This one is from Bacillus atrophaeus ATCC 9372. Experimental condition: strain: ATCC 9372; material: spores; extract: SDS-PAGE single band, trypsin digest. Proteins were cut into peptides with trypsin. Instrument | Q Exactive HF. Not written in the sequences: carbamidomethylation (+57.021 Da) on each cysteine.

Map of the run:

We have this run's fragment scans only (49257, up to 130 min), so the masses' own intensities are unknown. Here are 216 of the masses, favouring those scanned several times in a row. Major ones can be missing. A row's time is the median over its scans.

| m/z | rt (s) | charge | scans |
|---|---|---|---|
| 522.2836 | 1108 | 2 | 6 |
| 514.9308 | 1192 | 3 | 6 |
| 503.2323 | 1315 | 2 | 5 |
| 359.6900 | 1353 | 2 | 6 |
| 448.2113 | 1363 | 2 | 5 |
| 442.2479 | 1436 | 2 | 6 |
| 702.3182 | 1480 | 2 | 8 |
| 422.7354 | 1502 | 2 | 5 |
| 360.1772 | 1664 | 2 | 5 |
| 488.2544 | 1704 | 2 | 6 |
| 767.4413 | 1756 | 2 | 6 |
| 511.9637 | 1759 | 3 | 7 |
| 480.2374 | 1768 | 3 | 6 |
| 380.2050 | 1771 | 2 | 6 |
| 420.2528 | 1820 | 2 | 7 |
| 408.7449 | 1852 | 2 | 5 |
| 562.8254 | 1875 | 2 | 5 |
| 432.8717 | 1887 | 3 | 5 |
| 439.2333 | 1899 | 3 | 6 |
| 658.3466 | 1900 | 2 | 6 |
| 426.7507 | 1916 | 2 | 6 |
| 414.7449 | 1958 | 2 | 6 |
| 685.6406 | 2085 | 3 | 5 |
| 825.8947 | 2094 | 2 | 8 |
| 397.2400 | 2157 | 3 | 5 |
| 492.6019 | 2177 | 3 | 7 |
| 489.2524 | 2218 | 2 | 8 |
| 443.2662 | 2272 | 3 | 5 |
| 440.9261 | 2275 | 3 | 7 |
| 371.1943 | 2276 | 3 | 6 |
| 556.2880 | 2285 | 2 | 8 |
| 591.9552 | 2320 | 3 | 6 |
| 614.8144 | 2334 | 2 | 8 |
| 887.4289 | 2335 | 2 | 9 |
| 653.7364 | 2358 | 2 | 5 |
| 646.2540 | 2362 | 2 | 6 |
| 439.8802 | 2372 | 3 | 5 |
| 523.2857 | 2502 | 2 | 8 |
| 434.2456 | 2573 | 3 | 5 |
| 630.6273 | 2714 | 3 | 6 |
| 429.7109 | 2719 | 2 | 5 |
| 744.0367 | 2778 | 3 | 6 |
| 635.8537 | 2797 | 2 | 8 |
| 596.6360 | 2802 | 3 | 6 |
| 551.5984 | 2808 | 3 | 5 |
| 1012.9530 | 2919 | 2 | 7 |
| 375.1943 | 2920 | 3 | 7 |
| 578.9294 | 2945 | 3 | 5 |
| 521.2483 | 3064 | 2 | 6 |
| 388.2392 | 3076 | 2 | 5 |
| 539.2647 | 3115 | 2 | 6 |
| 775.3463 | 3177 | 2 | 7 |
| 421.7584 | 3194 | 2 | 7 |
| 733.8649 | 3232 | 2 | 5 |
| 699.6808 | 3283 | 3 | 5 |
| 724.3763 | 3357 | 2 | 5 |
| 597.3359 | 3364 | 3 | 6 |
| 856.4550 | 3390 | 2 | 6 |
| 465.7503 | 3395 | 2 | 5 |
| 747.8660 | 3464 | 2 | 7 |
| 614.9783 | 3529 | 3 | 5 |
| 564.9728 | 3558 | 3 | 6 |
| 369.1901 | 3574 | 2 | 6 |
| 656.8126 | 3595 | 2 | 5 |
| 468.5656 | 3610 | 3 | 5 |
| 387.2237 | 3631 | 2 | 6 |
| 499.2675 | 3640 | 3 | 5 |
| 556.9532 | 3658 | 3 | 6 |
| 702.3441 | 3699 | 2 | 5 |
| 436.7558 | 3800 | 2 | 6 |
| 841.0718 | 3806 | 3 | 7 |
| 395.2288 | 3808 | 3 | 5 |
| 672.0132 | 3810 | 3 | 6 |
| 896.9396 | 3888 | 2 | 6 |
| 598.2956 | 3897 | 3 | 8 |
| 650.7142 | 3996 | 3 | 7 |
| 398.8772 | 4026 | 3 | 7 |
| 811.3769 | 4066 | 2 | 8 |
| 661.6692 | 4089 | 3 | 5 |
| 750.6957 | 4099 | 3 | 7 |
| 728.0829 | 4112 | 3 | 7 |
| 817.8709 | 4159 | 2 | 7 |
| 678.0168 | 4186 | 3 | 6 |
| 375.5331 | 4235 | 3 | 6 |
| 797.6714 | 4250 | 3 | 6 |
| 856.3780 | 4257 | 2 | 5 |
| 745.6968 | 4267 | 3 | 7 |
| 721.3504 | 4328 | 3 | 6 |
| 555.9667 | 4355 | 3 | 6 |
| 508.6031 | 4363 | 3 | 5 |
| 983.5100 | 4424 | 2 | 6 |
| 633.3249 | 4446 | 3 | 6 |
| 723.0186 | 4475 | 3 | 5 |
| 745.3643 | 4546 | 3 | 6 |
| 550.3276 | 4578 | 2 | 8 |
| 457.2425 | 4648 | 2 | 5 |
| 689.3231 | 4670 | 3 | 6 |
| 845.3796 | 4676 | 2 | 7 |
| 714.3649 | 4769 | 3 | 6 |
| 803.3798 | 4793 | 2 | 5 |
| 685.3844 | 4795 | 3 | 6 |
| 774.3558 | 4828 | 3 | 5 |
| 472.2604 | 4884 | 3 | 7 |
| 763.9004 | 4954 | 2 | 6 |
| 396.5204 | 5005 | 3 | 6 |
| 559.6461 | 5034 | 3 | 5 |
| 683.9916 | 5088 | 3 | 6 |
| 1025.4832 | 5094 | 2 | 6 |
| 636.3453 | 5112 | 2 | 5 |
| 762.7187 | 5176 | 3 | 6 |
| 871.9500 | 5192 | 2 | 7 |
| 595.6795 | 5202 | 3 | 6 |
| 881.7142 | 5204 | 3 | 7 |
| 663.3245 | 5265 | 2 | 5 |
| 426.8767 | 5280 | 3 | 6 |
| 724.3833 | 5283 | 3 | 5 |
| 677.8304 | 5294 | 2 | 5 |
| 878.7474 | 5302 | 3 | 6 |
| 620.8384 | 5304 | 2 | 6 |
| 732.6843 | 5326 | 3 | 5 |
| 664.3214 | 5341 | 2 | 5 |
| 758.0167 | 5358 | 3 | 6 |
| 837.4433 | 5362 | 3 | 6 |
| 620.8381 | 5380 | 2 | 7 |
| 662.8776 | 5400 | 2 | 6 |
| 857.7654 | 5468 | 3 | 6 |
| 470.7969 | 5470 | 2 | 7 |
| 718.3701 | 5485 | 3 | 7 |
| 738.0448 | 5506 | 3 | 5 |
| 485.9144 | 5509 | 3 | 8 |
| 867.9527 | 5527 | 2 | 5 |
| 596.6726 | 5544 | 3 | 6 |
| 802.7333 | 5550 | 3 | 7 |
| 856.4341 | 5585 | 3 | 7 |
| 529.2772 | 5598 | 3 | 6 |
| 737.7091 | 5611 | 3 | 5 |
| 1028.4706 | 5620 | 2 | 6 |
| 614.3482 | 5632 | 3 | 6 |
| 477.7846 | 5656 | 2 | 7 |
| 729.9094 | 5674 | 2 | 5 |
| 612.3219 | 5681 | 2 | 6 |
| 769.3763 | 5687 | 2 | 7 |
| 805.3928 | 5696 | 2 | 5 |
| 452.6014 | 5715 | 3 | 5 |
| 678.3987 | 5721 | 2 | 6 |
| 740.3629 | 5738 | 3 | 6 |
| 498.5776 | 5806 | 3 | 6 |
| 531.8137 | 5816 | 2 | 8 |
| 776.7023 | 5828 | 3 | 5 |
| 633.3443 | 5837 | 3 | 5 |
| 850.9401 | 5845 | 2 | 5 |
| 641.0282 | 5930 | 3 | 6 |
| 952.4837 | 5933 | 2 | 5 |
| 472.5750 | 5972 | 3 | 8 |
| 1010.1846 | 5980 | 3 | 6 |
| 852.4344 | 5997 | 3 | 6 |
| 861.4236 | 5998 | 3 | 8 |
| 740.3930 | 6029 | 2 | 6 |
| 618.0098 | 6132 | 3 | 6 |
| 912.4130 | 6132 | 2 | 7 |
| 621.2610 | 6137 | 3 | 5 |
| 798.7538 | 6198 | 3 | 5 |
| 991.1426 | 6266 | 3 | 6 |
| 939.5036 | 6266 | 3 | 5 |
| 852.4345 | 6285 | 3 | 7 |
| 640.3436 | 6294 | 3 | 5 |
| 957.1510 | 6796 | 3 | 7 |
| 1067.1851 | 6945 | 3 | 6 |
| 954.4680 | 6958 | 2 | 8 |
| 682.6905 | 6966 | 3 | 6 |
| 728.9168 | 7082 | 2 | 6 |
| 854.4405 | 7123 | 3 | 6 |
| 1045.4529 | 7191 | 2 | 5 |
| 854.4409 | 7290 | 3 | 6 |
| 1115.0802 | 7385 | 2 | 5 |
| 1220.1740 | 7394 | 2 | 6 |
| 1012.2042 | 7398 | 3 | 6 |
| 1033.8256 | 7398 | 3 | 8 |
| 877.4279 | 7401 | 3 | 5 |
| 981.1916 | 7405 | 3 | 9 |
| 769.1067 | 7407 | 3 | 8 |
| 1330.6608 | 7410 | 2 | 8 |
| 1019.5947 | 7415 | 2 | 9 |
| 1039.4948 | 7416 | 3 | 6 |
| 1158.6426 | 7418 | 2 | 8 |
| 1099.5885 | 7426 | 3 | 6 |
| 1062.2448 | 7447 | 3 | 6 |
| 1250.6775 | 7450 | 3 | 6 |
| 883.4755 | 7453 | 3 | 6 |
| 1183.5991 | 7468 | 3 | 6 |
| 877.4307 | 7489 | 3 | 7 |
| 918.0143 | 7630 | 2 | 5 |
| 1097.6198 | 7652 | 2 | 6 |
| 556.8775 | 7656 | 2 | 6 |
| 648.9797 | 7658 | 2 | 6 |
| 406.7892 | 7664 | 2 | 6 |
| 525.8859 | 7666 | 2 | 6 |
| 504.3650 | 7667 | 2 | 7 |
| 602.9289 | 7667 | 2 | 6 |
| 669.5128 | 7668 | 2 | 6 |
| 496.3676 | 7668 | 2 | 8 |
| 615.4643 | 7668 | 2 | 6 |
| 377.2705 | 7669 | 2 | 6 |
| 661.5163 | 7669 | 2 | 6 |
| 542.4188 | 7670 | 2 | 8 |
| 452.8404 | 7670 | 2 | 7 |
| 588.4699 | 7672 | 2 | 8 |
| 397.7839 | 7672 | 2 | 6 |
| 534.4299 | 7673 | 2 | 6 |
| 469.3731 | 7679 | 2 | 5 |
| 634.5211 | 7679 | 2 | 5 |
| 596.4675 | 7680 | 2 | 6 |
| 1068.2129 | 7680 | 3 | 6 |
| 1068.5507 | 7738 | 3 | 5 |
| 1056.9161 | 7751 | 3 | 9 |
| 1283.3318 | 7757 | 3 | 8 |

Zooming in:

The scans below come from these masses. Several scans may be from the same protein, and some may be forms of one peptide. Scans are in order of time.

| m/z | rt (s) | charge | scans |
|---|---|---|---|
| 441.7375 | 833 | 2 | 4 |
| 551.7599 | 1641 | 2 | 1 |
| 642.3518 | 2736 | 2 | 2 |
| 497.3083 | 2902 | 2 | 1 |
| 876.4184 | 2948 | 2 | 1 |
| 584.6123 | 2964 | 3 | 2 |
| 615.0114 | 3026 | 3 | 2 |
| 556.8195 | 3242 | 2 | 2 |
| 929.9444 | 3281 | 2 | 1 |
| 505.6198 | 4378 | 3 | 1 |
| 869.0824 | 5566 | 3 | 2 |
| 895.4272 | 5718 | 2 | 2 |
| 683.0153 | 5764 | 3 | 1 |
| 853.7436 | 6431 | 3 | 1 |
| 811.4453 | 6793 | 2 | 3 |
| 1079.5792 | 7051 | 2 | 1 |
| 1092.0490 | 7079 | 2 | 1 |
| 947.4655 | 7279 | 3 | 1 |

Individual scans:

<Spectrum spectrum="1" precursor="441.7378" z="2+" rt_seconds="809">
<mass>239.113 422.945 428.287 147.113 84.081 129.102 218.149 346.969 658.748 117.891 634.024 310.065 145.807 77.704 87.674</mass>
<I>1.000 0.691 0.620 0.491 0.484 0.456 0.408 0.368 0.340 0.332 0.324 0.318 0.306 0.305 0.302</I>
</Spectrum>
Matches:
#1 THTDPIAK | 99%
Protein: THIF-type NAD/FAD binding fold domain-containing protein (BATR1942_11495, A0ABN3ZBT4)
Peak labels: y1+ = 147.113, y2+ = 218.149, y4+ = 428.287, b2+ = 239.113, y1-H2O+ = 129.102, imm. K-NH3 = 84.081

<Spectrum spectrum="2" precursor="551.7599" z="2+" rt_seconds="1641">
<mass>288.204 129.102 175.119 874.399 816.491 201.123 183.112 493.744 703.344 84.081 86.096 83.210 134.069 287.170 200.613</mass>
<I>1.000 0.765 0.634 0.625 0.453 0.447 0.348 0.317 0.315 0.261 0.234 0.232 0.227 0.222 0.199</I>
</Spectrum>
Matches:
#1 EVGNDNADIR | 90%
Protein: THIF-type NAD/FAD binding fold domain-containing protein (BATR1942_11495, A0ABN3ZBT4)
Peak labels: y1+ = 175.119, y2+ = 288.204, y6+ = 703.344, y8+ = 874.399, a2+ = 201.123, imm. L/I = 86.096

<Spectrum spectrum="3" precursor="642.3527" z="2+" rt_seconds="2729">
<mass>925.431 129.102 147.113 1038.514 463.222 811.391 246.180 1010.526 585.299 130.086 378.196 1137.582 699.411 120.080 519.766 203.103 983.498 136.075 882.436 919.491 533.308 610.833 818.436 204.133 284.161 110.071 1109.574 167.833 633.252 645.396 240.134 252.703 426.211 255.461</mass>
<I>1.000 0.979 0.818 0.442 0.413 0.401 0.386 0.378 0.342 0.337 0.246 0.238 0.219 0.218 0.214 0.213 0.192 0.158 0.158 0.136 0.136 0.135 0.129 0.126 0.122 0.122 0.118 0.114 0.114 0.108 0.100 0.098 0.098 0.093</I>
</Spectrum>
Matches:
#1 GRLEEPENIVK | 99%
Protein: Coenzyme A biosynthesis bifunctional protein CoaBC (coaBC, A0ABN3Z8F5)
Peak labels: y1+ = 147.113, y2+ = 246.180, y6+ = 699.411, b5+ = 585.299, b7+ = 811.391, b8+ = 925.431, b8++ = 463.222, b9+ = 1038.514, b9++ = 519.766, b10+ = 1137.582, y1-H2O+ = 129.102, y1-NH3+ = 130.086, a9+ = 1010.526

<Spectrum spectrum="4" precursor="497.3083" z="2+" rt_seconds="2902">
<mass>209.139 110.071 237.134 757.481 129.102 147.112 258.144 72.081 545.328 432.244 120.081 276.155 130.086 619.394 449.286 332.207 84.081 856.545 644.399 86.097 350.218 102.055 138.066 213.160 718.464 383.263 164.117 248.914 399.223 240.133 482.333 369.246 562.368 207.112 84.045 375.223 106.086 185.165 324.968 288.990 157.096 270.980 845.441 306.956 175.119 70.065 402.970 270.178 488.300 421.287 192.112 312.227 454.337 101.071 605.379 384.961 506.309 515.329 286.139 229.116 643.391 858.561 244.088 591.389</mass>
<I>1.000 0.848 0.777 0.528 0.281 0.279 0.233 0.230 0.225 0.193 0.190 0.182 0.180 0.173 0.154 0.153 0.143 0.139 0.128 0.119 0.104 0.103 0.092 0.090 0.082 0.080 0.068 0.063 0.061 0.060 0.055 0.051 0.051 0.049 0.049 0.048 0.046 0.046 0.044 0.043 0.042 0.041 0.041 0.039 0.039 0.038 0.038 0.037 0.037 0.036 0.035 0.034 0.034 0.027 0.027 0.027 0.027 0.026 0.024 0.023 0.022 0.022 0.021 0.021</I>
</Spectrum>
Matches:
#1 HVLVIGVEK | 99%
Protein: Beta-ketoacyl-[acyl-carrier-protein] synthase III (fabH, A0ABM5LV42)
Peak labels: y1+ = 147.112, y2+ = 276.155, y3+ = 375.223, y4+ = 432.244, y5+ = 545.328, y6+ = 644.399, y7+ = 757.481, y8+ = 856.545, b2+ = 237.134, b3+ = 350.218, b4+ = 449.286, b5+ = 562.368, b6+ = 619.394, b7+ = 718.464, y1-H2O+ = 129.102, y1-NH3+ = 130.086, y2-H2O+ = 258.144, b3-H2O+ = 332.207, a2+ = 209.139, precursor-H2O++ = 488.300, internal GV = 157.096, internal VL-CO = 185.165, internal VL = 213.160, internal VE = 229.116, internal VIG = 270.178, internal GVE = 286.139, internal VLV = 312.227, internal VIGV = 369.246, internal LVIG = 383.263, internal IGVE = 399.223, imm. V = 72.081, imm. E-H2O = 84.045, imm. K-NH3 = 84.081, imm. L/I = 86.097, imm. E = 102.055, imm. H = 110.071

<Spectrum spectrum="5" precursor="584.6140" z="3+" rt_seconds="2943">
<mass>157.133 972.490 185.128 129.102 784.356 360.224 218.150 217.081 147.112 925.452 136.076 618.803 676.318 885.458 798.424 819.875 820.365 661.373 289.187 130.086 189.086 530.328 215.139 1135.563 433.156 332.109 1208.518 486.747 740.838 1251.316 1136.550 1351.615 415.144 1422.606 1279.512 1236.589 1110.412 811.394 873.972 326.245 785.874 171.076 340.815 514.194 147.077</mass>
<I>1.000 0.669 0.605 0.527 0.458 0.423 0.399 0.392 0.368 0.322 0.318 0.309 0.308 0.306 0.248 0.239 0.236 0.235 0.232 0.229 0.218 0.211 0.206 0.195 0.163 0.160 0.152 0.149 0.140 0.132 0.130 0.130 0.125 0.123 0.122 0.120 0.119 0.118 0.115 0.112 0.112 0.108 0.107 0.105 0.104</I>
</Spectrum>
Matches:
#1 IASEDTYSSHMAVAAAK | 99%
Protein: Beta-ketoacyl-[acyl-carrier-protein] synthase III (fabH, A0ABM5LV42)
Peak labels: y1+ = 147.112, y2+ = 218.150, y3+ = 289.187, y4+ = 360.224, y6+ = 530.328, y7+ = 661.373, y8+ = 798.424, y9+ = 885.458, y10+ = 972.490, y10++ = 486.747, y11+ = 1135.563, y12+ = 1236.589, y12++ = 618.803, y13+ = 1351.615, y13++ = 676.318, y14++ = 740.838, y15++ = 784.356, y16++ = 819.875, b2+ = 185.128, y1-H2O+ = 129.102, y1-NH3+ = 130.086, a2+ = 157.133, internal SE-CO = 189.086, internal SE = 217.081, internal SED = 332.109, internal SEDT = 433.156, imm. Y = 136.076

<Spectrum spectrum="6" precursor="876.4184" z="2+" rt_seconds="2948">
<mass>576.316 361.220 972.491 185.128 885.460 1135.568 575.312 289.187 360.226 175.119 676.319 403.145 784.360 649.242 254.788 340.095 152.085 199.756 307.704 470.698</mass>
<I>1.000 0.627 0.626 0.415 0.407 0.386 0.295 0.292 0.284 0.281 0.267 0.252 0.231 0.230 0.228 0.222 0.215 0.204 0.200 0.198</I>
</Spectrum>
The same neutral mass as scan 5, at another charge and at about the same time. The peaks in common include scan 5's b2+, y3+, y4+, y9+, y10+, y11+, y13++ and y15++.
Matches:
#1 IASEDTYSSHMAVAAAK | 90%
Protein: Beta-ketoacyl-[acyl-carrier-protein] synthase III (fabH, A0ABM5LV42)
Peak labels: y3+ = 289.187, y4+ = 360.226, y9+ = 885.460, y10+ = 972.491, y11+ = 1135.568, y13++ = 676.319, y15++ = 784.360, b2+ = 185.128, internal ASED = 403.145

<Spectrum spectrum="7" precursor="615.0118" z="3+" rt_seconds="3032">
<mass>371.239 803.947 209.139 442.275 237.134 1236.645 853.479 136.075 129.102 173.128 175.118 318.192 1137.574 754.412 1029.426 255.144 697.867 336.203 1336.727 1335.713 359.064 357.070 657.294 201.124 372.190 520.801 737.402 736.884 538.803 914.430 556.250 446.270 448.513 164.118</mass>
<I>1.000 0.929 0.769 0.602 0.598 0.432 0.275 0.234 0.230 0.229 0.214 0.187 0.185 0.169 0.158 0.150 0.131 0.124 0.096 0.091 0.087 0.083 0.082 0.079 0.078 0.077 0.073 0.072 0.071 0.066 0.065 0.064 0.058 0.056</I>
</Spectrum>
Matches:
#1 HVVITAGPTREPVDPVR | 90%
Protein: Coenzyme A biosynthesis bifunctional protein CoaBC (coaBC, A0ABN3Z8F5)
Peak labels: y1+ = 175.118, y3+ = 371.239, y13++ = 697.867, y14++ = 754.412, y15++ = 803.947, y16++ = 853.479, b2+ = 237.134, b3+ = 336.203, b3-H2O+ = 318.192, a2+ = 209.139

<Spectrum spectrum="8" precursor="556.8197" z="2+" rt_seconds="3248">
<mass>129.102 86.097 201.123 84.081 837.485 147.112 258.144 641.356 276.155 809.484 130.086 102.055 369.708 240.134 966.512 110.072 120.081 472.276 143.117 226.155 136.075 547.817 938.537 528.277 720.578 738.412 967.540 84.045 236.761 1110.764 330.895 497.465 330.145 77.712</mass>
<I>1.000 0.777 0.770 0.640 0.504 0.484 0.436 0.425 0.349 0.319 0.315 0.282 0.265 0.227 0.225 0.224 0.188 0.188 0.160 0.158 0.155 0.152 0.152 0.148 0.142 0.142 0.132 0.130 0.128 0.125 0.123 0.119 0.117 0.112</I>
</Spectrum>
Matches:
#1 ERLELPVEK | 99%
Protein: Beta-ketoacyl-[acyl-carrier-protein] synthase III (fabH, A0ABM5LV42)
Peak labels: y1+ = 147.112, y2+ = 276.155, y4+ = 472.276, b4+ = 528.277, b5+ = 641.356, b6+ = 738.412, b6++ = 369.708, b7+ = 837.485, b8+ = 966.512, y1-H2O+ = 129.102, y1-NH3+ = 130.086, y2-H2O+ = 258.144, a1+ = 102.055, a7+ = 809.484, precursor-H2O++ = 547.817, imm. E-H2O = 84.045, imm. K-NH3 = 84.081, imm. L/I = 86.097

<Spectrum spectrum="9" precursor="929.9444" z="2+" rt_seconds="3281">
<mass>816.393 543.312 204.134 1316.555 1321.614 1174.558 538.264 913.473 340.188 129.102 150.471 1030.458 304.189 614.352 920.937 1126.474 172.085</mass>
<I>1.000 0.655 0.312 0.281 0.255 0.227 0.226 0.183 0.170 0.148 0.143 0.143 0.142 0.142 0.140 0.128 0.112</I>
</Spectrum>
Matches:
#1 LAESHFSEETNAPLEGK | 90%
Protein: Coenzyme A biosynthesis bifunctional protein CoaBC (coaBC, A0ABN3Z8F5)
Peak labels: y2+ = 204.134, y5+ = 543.312, y6+ = 614.352, y11+ = 1174.558, y12+ = 1321.614, b5+ = 538.264, b9+ = 1030.458, b12+ = 1316.555, y1-H2O+ = 129.102, precursor-H2O++ = 920.937, internal PLE = 340.188

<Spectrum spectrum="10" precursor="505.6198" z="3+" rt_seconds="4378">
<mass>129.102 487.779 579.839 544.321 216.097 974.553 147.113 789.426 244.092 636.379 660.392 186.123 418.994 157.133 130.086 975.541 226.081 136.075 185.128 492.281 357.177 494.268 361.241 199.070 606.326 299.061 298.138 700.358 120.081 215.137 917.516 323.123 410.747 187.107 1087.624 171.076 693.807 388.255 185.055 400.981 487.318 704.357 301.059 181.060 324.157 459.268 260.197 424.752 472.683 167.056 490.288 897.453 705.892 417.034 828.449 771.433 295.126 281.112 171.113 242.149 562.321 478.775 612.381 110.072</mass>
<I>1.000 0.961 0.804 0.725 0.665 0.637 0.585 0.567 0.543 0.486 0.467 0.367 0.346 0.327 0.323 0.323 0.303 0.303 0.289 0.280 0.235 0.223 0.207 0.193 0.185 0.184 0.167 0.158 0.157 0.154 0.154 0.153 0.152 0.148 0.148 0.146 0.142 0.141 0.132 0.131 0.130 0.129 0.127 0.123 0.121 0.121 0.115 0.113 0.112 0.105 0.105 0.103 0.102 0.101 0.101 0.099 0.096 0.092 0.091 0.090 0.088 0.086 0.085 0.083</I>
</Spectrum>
Matches:
#1 NELAIGKEGLETLK | 99%
Protein: THIF-type NAD/FAD binding fold domain-containing protein (BATR1942_11495, A0ABN3ZBT4)
Peak labels: y1+ = 147.113, y2+ = 260.197, y3+ = 361.241, y4+ = 490.288, y6+ = 660.392, y7+ = 789.426, y8++ = 459.268, y9+ = 974.553, y9++ = 487.779, y10+ = 1087.624, y10++ = 544.321, y11++ = 579.839, y12++ = 636.379, b2+ = 244.092, b3+ = 357.177, y1-H2O+ = 129.102, y1-NH3+ = 130.086, y9-H2O++ = 478.775, b2-H2O+ = 226.081, a2+ = 216.097, internal LA-CO = 157.133, internal IG = 171.113, internal LA = 185.128, internal GK = 186.123, internal TL = 215.137, internal AIG = 242.149

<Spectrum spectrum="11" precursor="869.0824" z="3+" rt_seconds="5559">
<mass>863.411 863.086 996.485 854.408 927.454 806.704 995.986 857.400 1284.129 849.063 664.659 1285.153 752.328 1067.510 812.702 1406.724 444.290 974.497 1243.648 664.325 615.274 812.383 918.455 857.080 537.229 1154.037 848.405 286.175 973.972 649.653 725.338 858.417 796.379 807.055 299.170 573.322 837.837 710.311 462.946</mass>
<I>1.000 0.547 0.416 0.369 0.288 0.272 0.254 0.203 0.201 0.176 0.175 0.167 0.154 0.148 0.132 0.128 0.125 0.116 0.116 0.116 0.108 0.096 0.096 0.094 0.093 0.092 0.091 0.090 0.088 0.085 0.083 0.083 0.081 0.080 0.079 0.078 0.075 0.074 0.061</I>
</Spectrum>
Matches: none found

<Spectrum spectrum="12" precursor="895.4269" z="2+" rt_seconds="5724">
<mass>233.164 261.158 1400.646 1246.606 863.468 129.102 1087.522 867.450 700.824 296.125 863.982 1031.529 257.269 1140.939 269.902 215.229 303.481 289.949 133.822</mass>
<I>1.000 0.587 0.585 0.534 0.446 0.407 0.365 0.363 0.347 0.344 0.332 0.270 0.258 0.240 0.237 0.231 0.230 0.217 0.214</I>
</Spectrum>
Matches:
#1 FIEPSEGYLACGYVGK | 90%
Protein: Coenzyme A biosynthesis bifunctional protein CoaBC (coaBC, A0ABN3Z8F5)
Peak labels: y10+ = 1087.522, y13+ = 1400.646, y13++ = 700.824, b2+ = 261.158, y1-H2O+ = 129.102, a2+ = 233.164

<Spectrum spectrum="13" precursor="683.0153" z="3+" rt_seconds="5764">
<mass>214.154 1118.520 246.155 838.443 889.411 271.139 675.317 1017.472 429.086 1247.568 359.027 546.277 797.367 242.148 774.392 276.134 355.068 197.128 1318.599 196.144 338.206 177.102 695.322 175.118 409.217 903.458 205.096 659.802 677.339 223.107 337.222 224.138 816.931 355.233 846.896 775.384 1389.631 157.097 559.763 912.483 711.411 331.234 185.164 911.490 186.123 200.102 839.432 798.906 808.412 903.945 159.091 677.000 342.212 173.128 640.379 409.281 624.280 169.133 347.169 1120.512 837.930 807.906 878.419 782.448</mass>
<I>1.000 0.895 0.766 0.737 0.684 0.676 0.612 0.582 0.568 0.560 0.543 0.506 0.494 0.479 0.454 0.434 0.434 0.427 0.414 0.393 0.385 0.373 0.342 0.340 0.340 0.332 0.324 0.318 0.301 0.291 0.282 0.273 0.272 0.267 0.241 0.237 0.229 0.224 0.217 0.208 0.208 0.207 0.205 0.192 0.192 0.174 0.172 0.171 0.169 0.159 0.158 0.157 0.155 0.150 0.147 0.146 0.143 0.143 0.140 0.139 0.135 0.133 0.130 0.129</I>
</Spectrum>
Matches:
#1 QILVGFAAETQDVEHYAR | 99%
Protein: Coenzyme A biosynthesis bifunctional protein CoaBC (coaBC, A0ABN3Z8F5)
Peak labels: y1+ = 175.118, y2+ = 246.155, y3+ = 409.217, y4+ = 546.277, y5+ = 675.317, y6+ = 774.392, y7+ = 889.411, y8+ = 1017.472, y9+ = 1118.520, y9++ = 559.763, y10+ = 1247.568, y10++ = 624.280, y11+ = 1318.599, y11++ = 659.802, y12+ = 1389.631, y12++ = 695.322, y14++ = 797.367, y15++ = 846.896, b2+ = 242.148, b3+ = 355.233, b2-H2O+ = 224.138, b3-H2O+ = 337.222, b3-NH3+ = 338.206, b6-H2O+ = 640.379, b7-H2O+ = 711.411, b8-H2O+ = 782.448, b9-H2O+ = 911.490, b9-NH3+ = 912.483, a2+ = 214.154, precursor-H2O+++ = 677.000, precursor-NH3+++ = 677.339, internal VG = 157.097, internal GF-CO = 177.102, internal GF = 205.096, internal GFA = 276.134, internal GFAA = 347.169

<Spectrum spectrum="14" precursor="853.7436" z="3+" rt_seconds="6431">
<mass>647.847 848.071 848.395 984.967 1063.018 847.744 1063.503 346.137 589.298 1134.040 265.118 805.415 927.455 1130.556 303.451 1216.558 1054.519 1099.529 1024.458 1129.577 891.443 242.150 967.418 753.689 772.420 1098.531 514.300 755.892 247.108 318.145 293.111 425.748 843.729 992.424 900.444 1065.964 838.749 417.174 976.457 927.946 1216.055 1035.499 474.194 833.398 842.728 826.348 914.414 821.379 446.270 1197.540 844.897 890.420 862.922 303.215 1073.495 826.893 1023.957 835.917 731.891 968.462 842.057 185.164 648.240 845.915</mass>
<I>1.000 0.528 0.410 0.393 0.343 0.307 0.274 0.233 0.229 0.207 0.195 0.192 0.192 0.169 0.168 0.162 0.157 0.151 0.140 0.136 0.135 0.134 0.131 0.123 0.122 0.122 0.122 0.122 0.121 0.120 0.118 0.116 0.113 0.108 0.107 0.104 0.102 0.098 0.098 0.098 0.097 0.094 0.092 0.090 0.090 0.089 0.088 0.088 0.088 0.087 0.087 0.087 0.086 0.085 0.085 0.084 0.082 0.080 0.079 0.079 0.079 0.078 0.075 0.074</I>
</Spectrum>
Matches:
#1 EYAAGVDEDVTDPFGGTLEVYRR | 90%
Protein: Protein-tyrosine-phosphatase (BATR1942_16425, A0ABN3ZE43)
Peak labels: y11++ = 647.847, y13++ = 755.892, y14++ = 805.415, y15++ = 862.922, y16++ = 927.455, y17++ = 984.967, y19++ = 1063.018, y20++ = 1098.531, y21++ = 1134.040, b2+ = 293.111, y17-NH3++ = 976.457, y19-NH3++ = 1054.519, b3-H2O+ = 346.137, b4-H2O+ = 417.174, b5-H2O+ = 474.194, a2+ = 265.118, precursor-H2O+++ = 847.744, precursor-NH3+++ = 848.071

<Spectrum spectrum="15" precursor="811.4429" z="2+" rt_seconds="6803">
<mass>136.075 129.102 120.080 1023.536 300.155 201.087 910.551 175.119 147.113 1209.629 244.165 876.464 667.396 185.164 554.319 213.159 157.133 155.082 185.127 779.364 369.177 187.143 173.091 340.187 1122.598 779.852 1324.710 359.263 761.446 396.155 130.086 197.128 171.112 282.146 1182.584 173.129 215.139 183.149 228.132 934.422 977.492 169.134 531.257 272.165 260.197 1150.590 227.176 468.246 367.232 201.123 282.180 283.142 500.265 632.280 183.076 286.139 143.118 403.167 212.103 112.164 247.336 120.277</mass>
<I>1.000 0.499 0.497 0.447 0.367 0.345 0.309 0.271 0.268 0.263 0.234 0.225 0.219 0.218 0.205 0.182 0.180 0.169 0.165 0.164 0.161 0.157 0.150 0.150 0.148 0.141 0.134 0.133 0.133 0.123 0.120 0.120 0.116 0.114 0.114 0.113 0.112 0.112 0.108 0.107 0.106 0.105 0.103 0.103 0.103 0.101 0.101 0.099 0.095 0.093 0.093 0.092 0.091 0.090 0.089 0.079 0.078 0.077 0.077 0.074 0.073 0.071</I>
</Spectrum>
Matches:
#1 EAVLSVFDSSDIVIK | 90%
Protein: Coenzyme A biosynthesis bifunctional protein CoaBC (coaBC, A0ABN3Z8F5)
Peak labels: y1+ = 147.113, y2+ = 260.197, y3+ = 359.263, y7+ = 761.446, y8+ = 876.464, y9+ = 1023.536, y10+ = 1122.598, y11+ = 1209.629, b2+ = 201.087, b3+ = 300.155, b5+ = 500.265, y1-H2O+ = 129.102, y1-NH3+ = 130.086, b2-H2O+ = 183.076, b3-H2O+ = 282.146, a2+ = 173.091, a3+ = 272.165, imm. F = 120.080

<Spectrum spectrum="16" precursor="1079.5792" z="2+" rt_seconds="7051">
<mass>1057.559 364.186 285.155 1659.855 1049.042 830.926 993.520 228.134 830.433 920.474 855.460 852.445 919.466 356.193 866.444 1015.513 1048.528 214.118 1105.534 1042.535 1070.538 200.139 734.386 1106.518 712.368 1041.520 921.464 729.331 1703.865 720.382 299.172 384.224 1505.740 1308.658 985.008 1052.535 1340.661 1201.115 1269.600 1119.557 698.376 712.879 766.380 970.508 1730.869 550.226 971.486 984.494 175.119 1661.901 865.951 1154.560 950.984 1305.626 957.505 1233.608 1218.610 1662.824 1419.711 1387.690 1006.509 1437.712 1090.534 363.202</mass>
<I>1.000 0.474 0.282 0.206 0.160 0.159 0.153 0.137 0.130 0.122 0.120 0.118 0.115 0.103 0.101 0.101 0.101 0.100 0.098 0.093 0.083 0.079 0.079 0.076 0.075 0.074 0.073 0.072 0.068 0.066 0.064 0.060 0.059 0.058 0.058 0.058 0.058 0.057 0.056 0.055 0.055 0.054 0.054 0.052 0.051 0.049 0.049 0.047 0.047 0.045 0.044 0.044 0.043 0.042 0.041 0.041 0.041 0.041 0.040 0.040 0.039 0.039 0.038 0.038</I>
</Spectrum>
Matches:
#1 GVQVIFSDESPIVIREDVR | 25%
Protein: THIF-type NAD/FAD binding fold domain-containing protein (BATR1942_11495, A0ABN3ZBT4), if the peptide is right
Peak labels: y1+ = 175.119, b3+ = 285.155, b4+ = 384.224, y18-NH3++ = 1042.535

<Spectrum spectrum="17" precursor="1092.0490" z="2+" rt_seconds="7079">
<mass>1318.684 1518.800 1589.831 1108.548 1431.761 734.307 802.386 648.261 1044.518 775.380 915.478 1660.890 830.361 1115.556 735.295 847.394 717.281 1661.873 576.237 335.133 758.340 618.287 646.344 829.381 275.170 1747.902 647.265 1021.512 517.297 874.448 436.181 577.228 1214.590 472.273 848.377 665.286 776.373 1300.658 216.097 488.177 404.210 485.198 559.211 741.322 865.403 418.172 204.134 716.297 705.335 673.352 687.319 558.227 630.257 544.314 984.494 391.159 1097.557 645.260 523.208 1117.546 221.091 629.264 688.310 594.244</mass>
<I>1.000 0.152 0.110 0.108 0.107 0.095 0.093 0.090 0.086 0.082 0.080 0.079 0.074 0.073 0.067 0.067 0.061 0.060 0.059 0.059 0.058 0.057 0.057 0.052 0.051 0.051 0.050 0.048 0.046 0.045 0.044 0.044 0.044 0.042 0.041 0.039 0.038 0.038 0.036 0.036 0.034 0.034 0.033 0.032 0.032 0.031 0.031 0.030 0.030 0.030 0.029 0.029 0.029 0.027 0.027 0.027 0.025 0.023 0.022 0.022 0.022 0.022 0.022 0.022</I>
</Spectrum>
Matches:
#1 YGNTSAASIPISFVEELEAGK | 99%
Protein: Beta-ketoacyl-[acyl-carrier-protein] synthase III (fabH, A0ABM5LV42)
Peak labels: y2+ = 204.134, y3+ = 275.170, y4+ = 404.210, y5+ = 517.297, y6+ = 646.344, y7+ = 775.380, y8+ = 874.448, y9+ = 1021.512, y10+ = 1108.548, y12+ = 1318.684, y13+ = 1431.761, y14+ = 1518.800, y15+ = 1589.831, y16+ = 1660.890, y17+ = 1747.902, b2+ = 221.091, b3+ = 335.133, b4+ = 436.181, b5+ = 523.208, b6+ = 594.244, b7+ = 665.286, b9+ = 865.403, y12-H2O+ = 1300.658, b4-H2O+ = 418.172, b6-H2O+ = 576.237, b6-NH3+ = 577.228, b7-NH3+ = 648.261, b8-H2O+ = 734.307, b8-NH3+ = 735.295, b9-H2O+ = 847.394, b9-NH3+ = 848.377, internal NT = 216.097, internal PISFV = 544.314, internal PISFVE = 673.352

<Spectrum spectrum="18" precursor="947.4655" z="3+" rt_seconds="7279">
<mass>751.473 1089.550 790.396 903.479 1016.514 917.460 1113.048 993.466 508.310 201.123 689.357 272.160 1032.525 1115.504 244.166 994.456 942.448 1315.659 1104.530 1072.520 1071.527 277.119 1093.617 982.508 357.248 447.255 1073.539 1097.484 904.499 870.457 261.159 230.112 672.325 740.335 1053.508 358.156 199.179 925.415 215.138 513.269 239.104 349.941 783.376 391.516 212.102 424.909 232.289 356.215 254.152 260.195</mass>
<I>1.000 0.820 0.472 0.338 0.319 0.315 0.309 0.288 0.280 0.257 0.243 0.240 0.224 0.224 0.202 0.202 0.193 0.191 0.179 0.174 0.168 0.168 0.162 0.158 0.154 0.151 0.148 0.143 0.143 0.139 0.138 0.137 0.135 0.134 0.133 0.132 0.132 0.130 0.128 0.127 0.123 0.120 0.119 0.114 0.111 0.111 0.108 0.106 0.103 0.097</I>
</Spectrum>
Matches:
#1 GLFEEANNGSIFLDEIGELTQNTQAK as its M+2 isotope | 50%
#2 GLFEEANN[Deamidated]GSIFLDEIGELTQNTQAK as its M+1 isotope | 35%
#3 GLFEEAN[Deamidated]NGSIFLDEIGELTQNTQAK as its M+1 isotope | 5%
Deamidation and a 13C precursor both add about 1 Da.
Protein: Transcriptional regulator (BATR1942_10355, A0ABM5LZ63)
Peak labels (best match): y4+ = 447.255, y6+ = 689.357, y7+ = 790.396, y8+ = 903.479, y9+ = 1032.525, y10+ = 1089.550, y18++ = 982.508, y2-NH3+ = 201.123, y6-NH3+ = 672.325, y10-H2O+ = 1071.527, y10-NH3+ = 1072.520, b11-NH3+ = 1115.504

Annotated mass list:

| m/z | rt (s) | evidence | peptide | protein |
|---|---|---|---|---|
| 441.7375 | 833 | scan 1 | THTDPIAK | THIF-type NAD/FAD binding fold domain-containing protein (A0ABN3ZBT4) |
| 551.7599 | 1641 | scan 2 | EVGNDNADIR | THIF-type NAD/FAD binding fold domain-containing protein (A0ABN3ZBT4) |
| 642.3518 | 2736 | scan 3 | GRLEEPENIVK | coaBC |
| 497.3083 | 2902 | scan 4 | HVLVIGVEK | fabH |
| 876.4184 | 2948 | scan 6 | IASEDTYSSHMAVAAAK | fabH |
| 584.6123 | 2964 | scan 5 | IASEDTYSSHMAVAAAK | fabH |
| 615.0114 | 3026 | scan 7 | HVVITAGPTREPVDPVR | coaBC |
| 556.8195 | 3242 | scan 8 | ERLELPVEK | fabH |
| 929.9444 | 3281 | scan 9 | LAESHFSEETNAPLEGK | coaBC |
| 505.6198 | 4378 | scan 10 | NELAIGKEGLETLK | THIF-type NAD/FAD binding fold domain-containing protein (A0ABN3ZBT4) |
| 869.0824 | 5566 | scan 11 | unlabelled | - |
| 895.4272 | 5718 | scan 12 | FIEPSEGYLACGYVGK | coaBC |
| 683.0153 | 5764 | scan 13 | QILVGFAAETQDVEHYAR | coaBC |
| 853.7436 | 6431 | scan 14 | EYAAGVDEDVTDPFGGTLEVYRR | Protein-tyrosine-phosphatase (A0ABN3ZE43) |
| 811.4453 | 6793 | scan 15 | EAVLSVFDSSDIVIK | coaBC |
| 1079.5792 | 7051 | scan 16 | GVQVIFSDESPIVIREDVR (only a guess) | THIF-type NAD/FAD binding fold domain-containing protein (A0ABN3ZBT4), if the peptide is right |
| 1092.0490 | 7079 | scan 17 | YGNTSAASIPISFVEELEAGK | fabH |
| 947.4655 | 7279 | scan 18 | GLFEEANNGSIFLDEIGELTQNTQAK as its M+2 isotope (uncertain) | Transcriptional regulator (A0ABM5LZ63) |

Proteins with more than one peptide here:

- Scans 1, 2 and 10: 3 peptides of THIF-type NAD/FAD binding fold domain-containing protein (BATR1942_11495, A0ABN3ZBT4). These scans cover residues 8-21, 164-171 and 205-214 of its 254 residues. Scan 16 may belong here too.
- Scans 3, 7, 9, 12, 13 and 15: 6 peptides of Coenzyme A biosynthesis bifunctional protein CoaBC (coaBC, A0ABN3Z8F5). These scans cover residues 147-207, 261-275 and 320-337 of its 406 residues.
- Scans 4, 5, 6, 8 and 17: 4 peptides of Beta-ketoacyl-[acyl-carrier-protein] synthase III (fabH, A0ABM5LV42). These scans cover residues 44-60, 133-141, 249-257 and 265-285 of its 312 residues.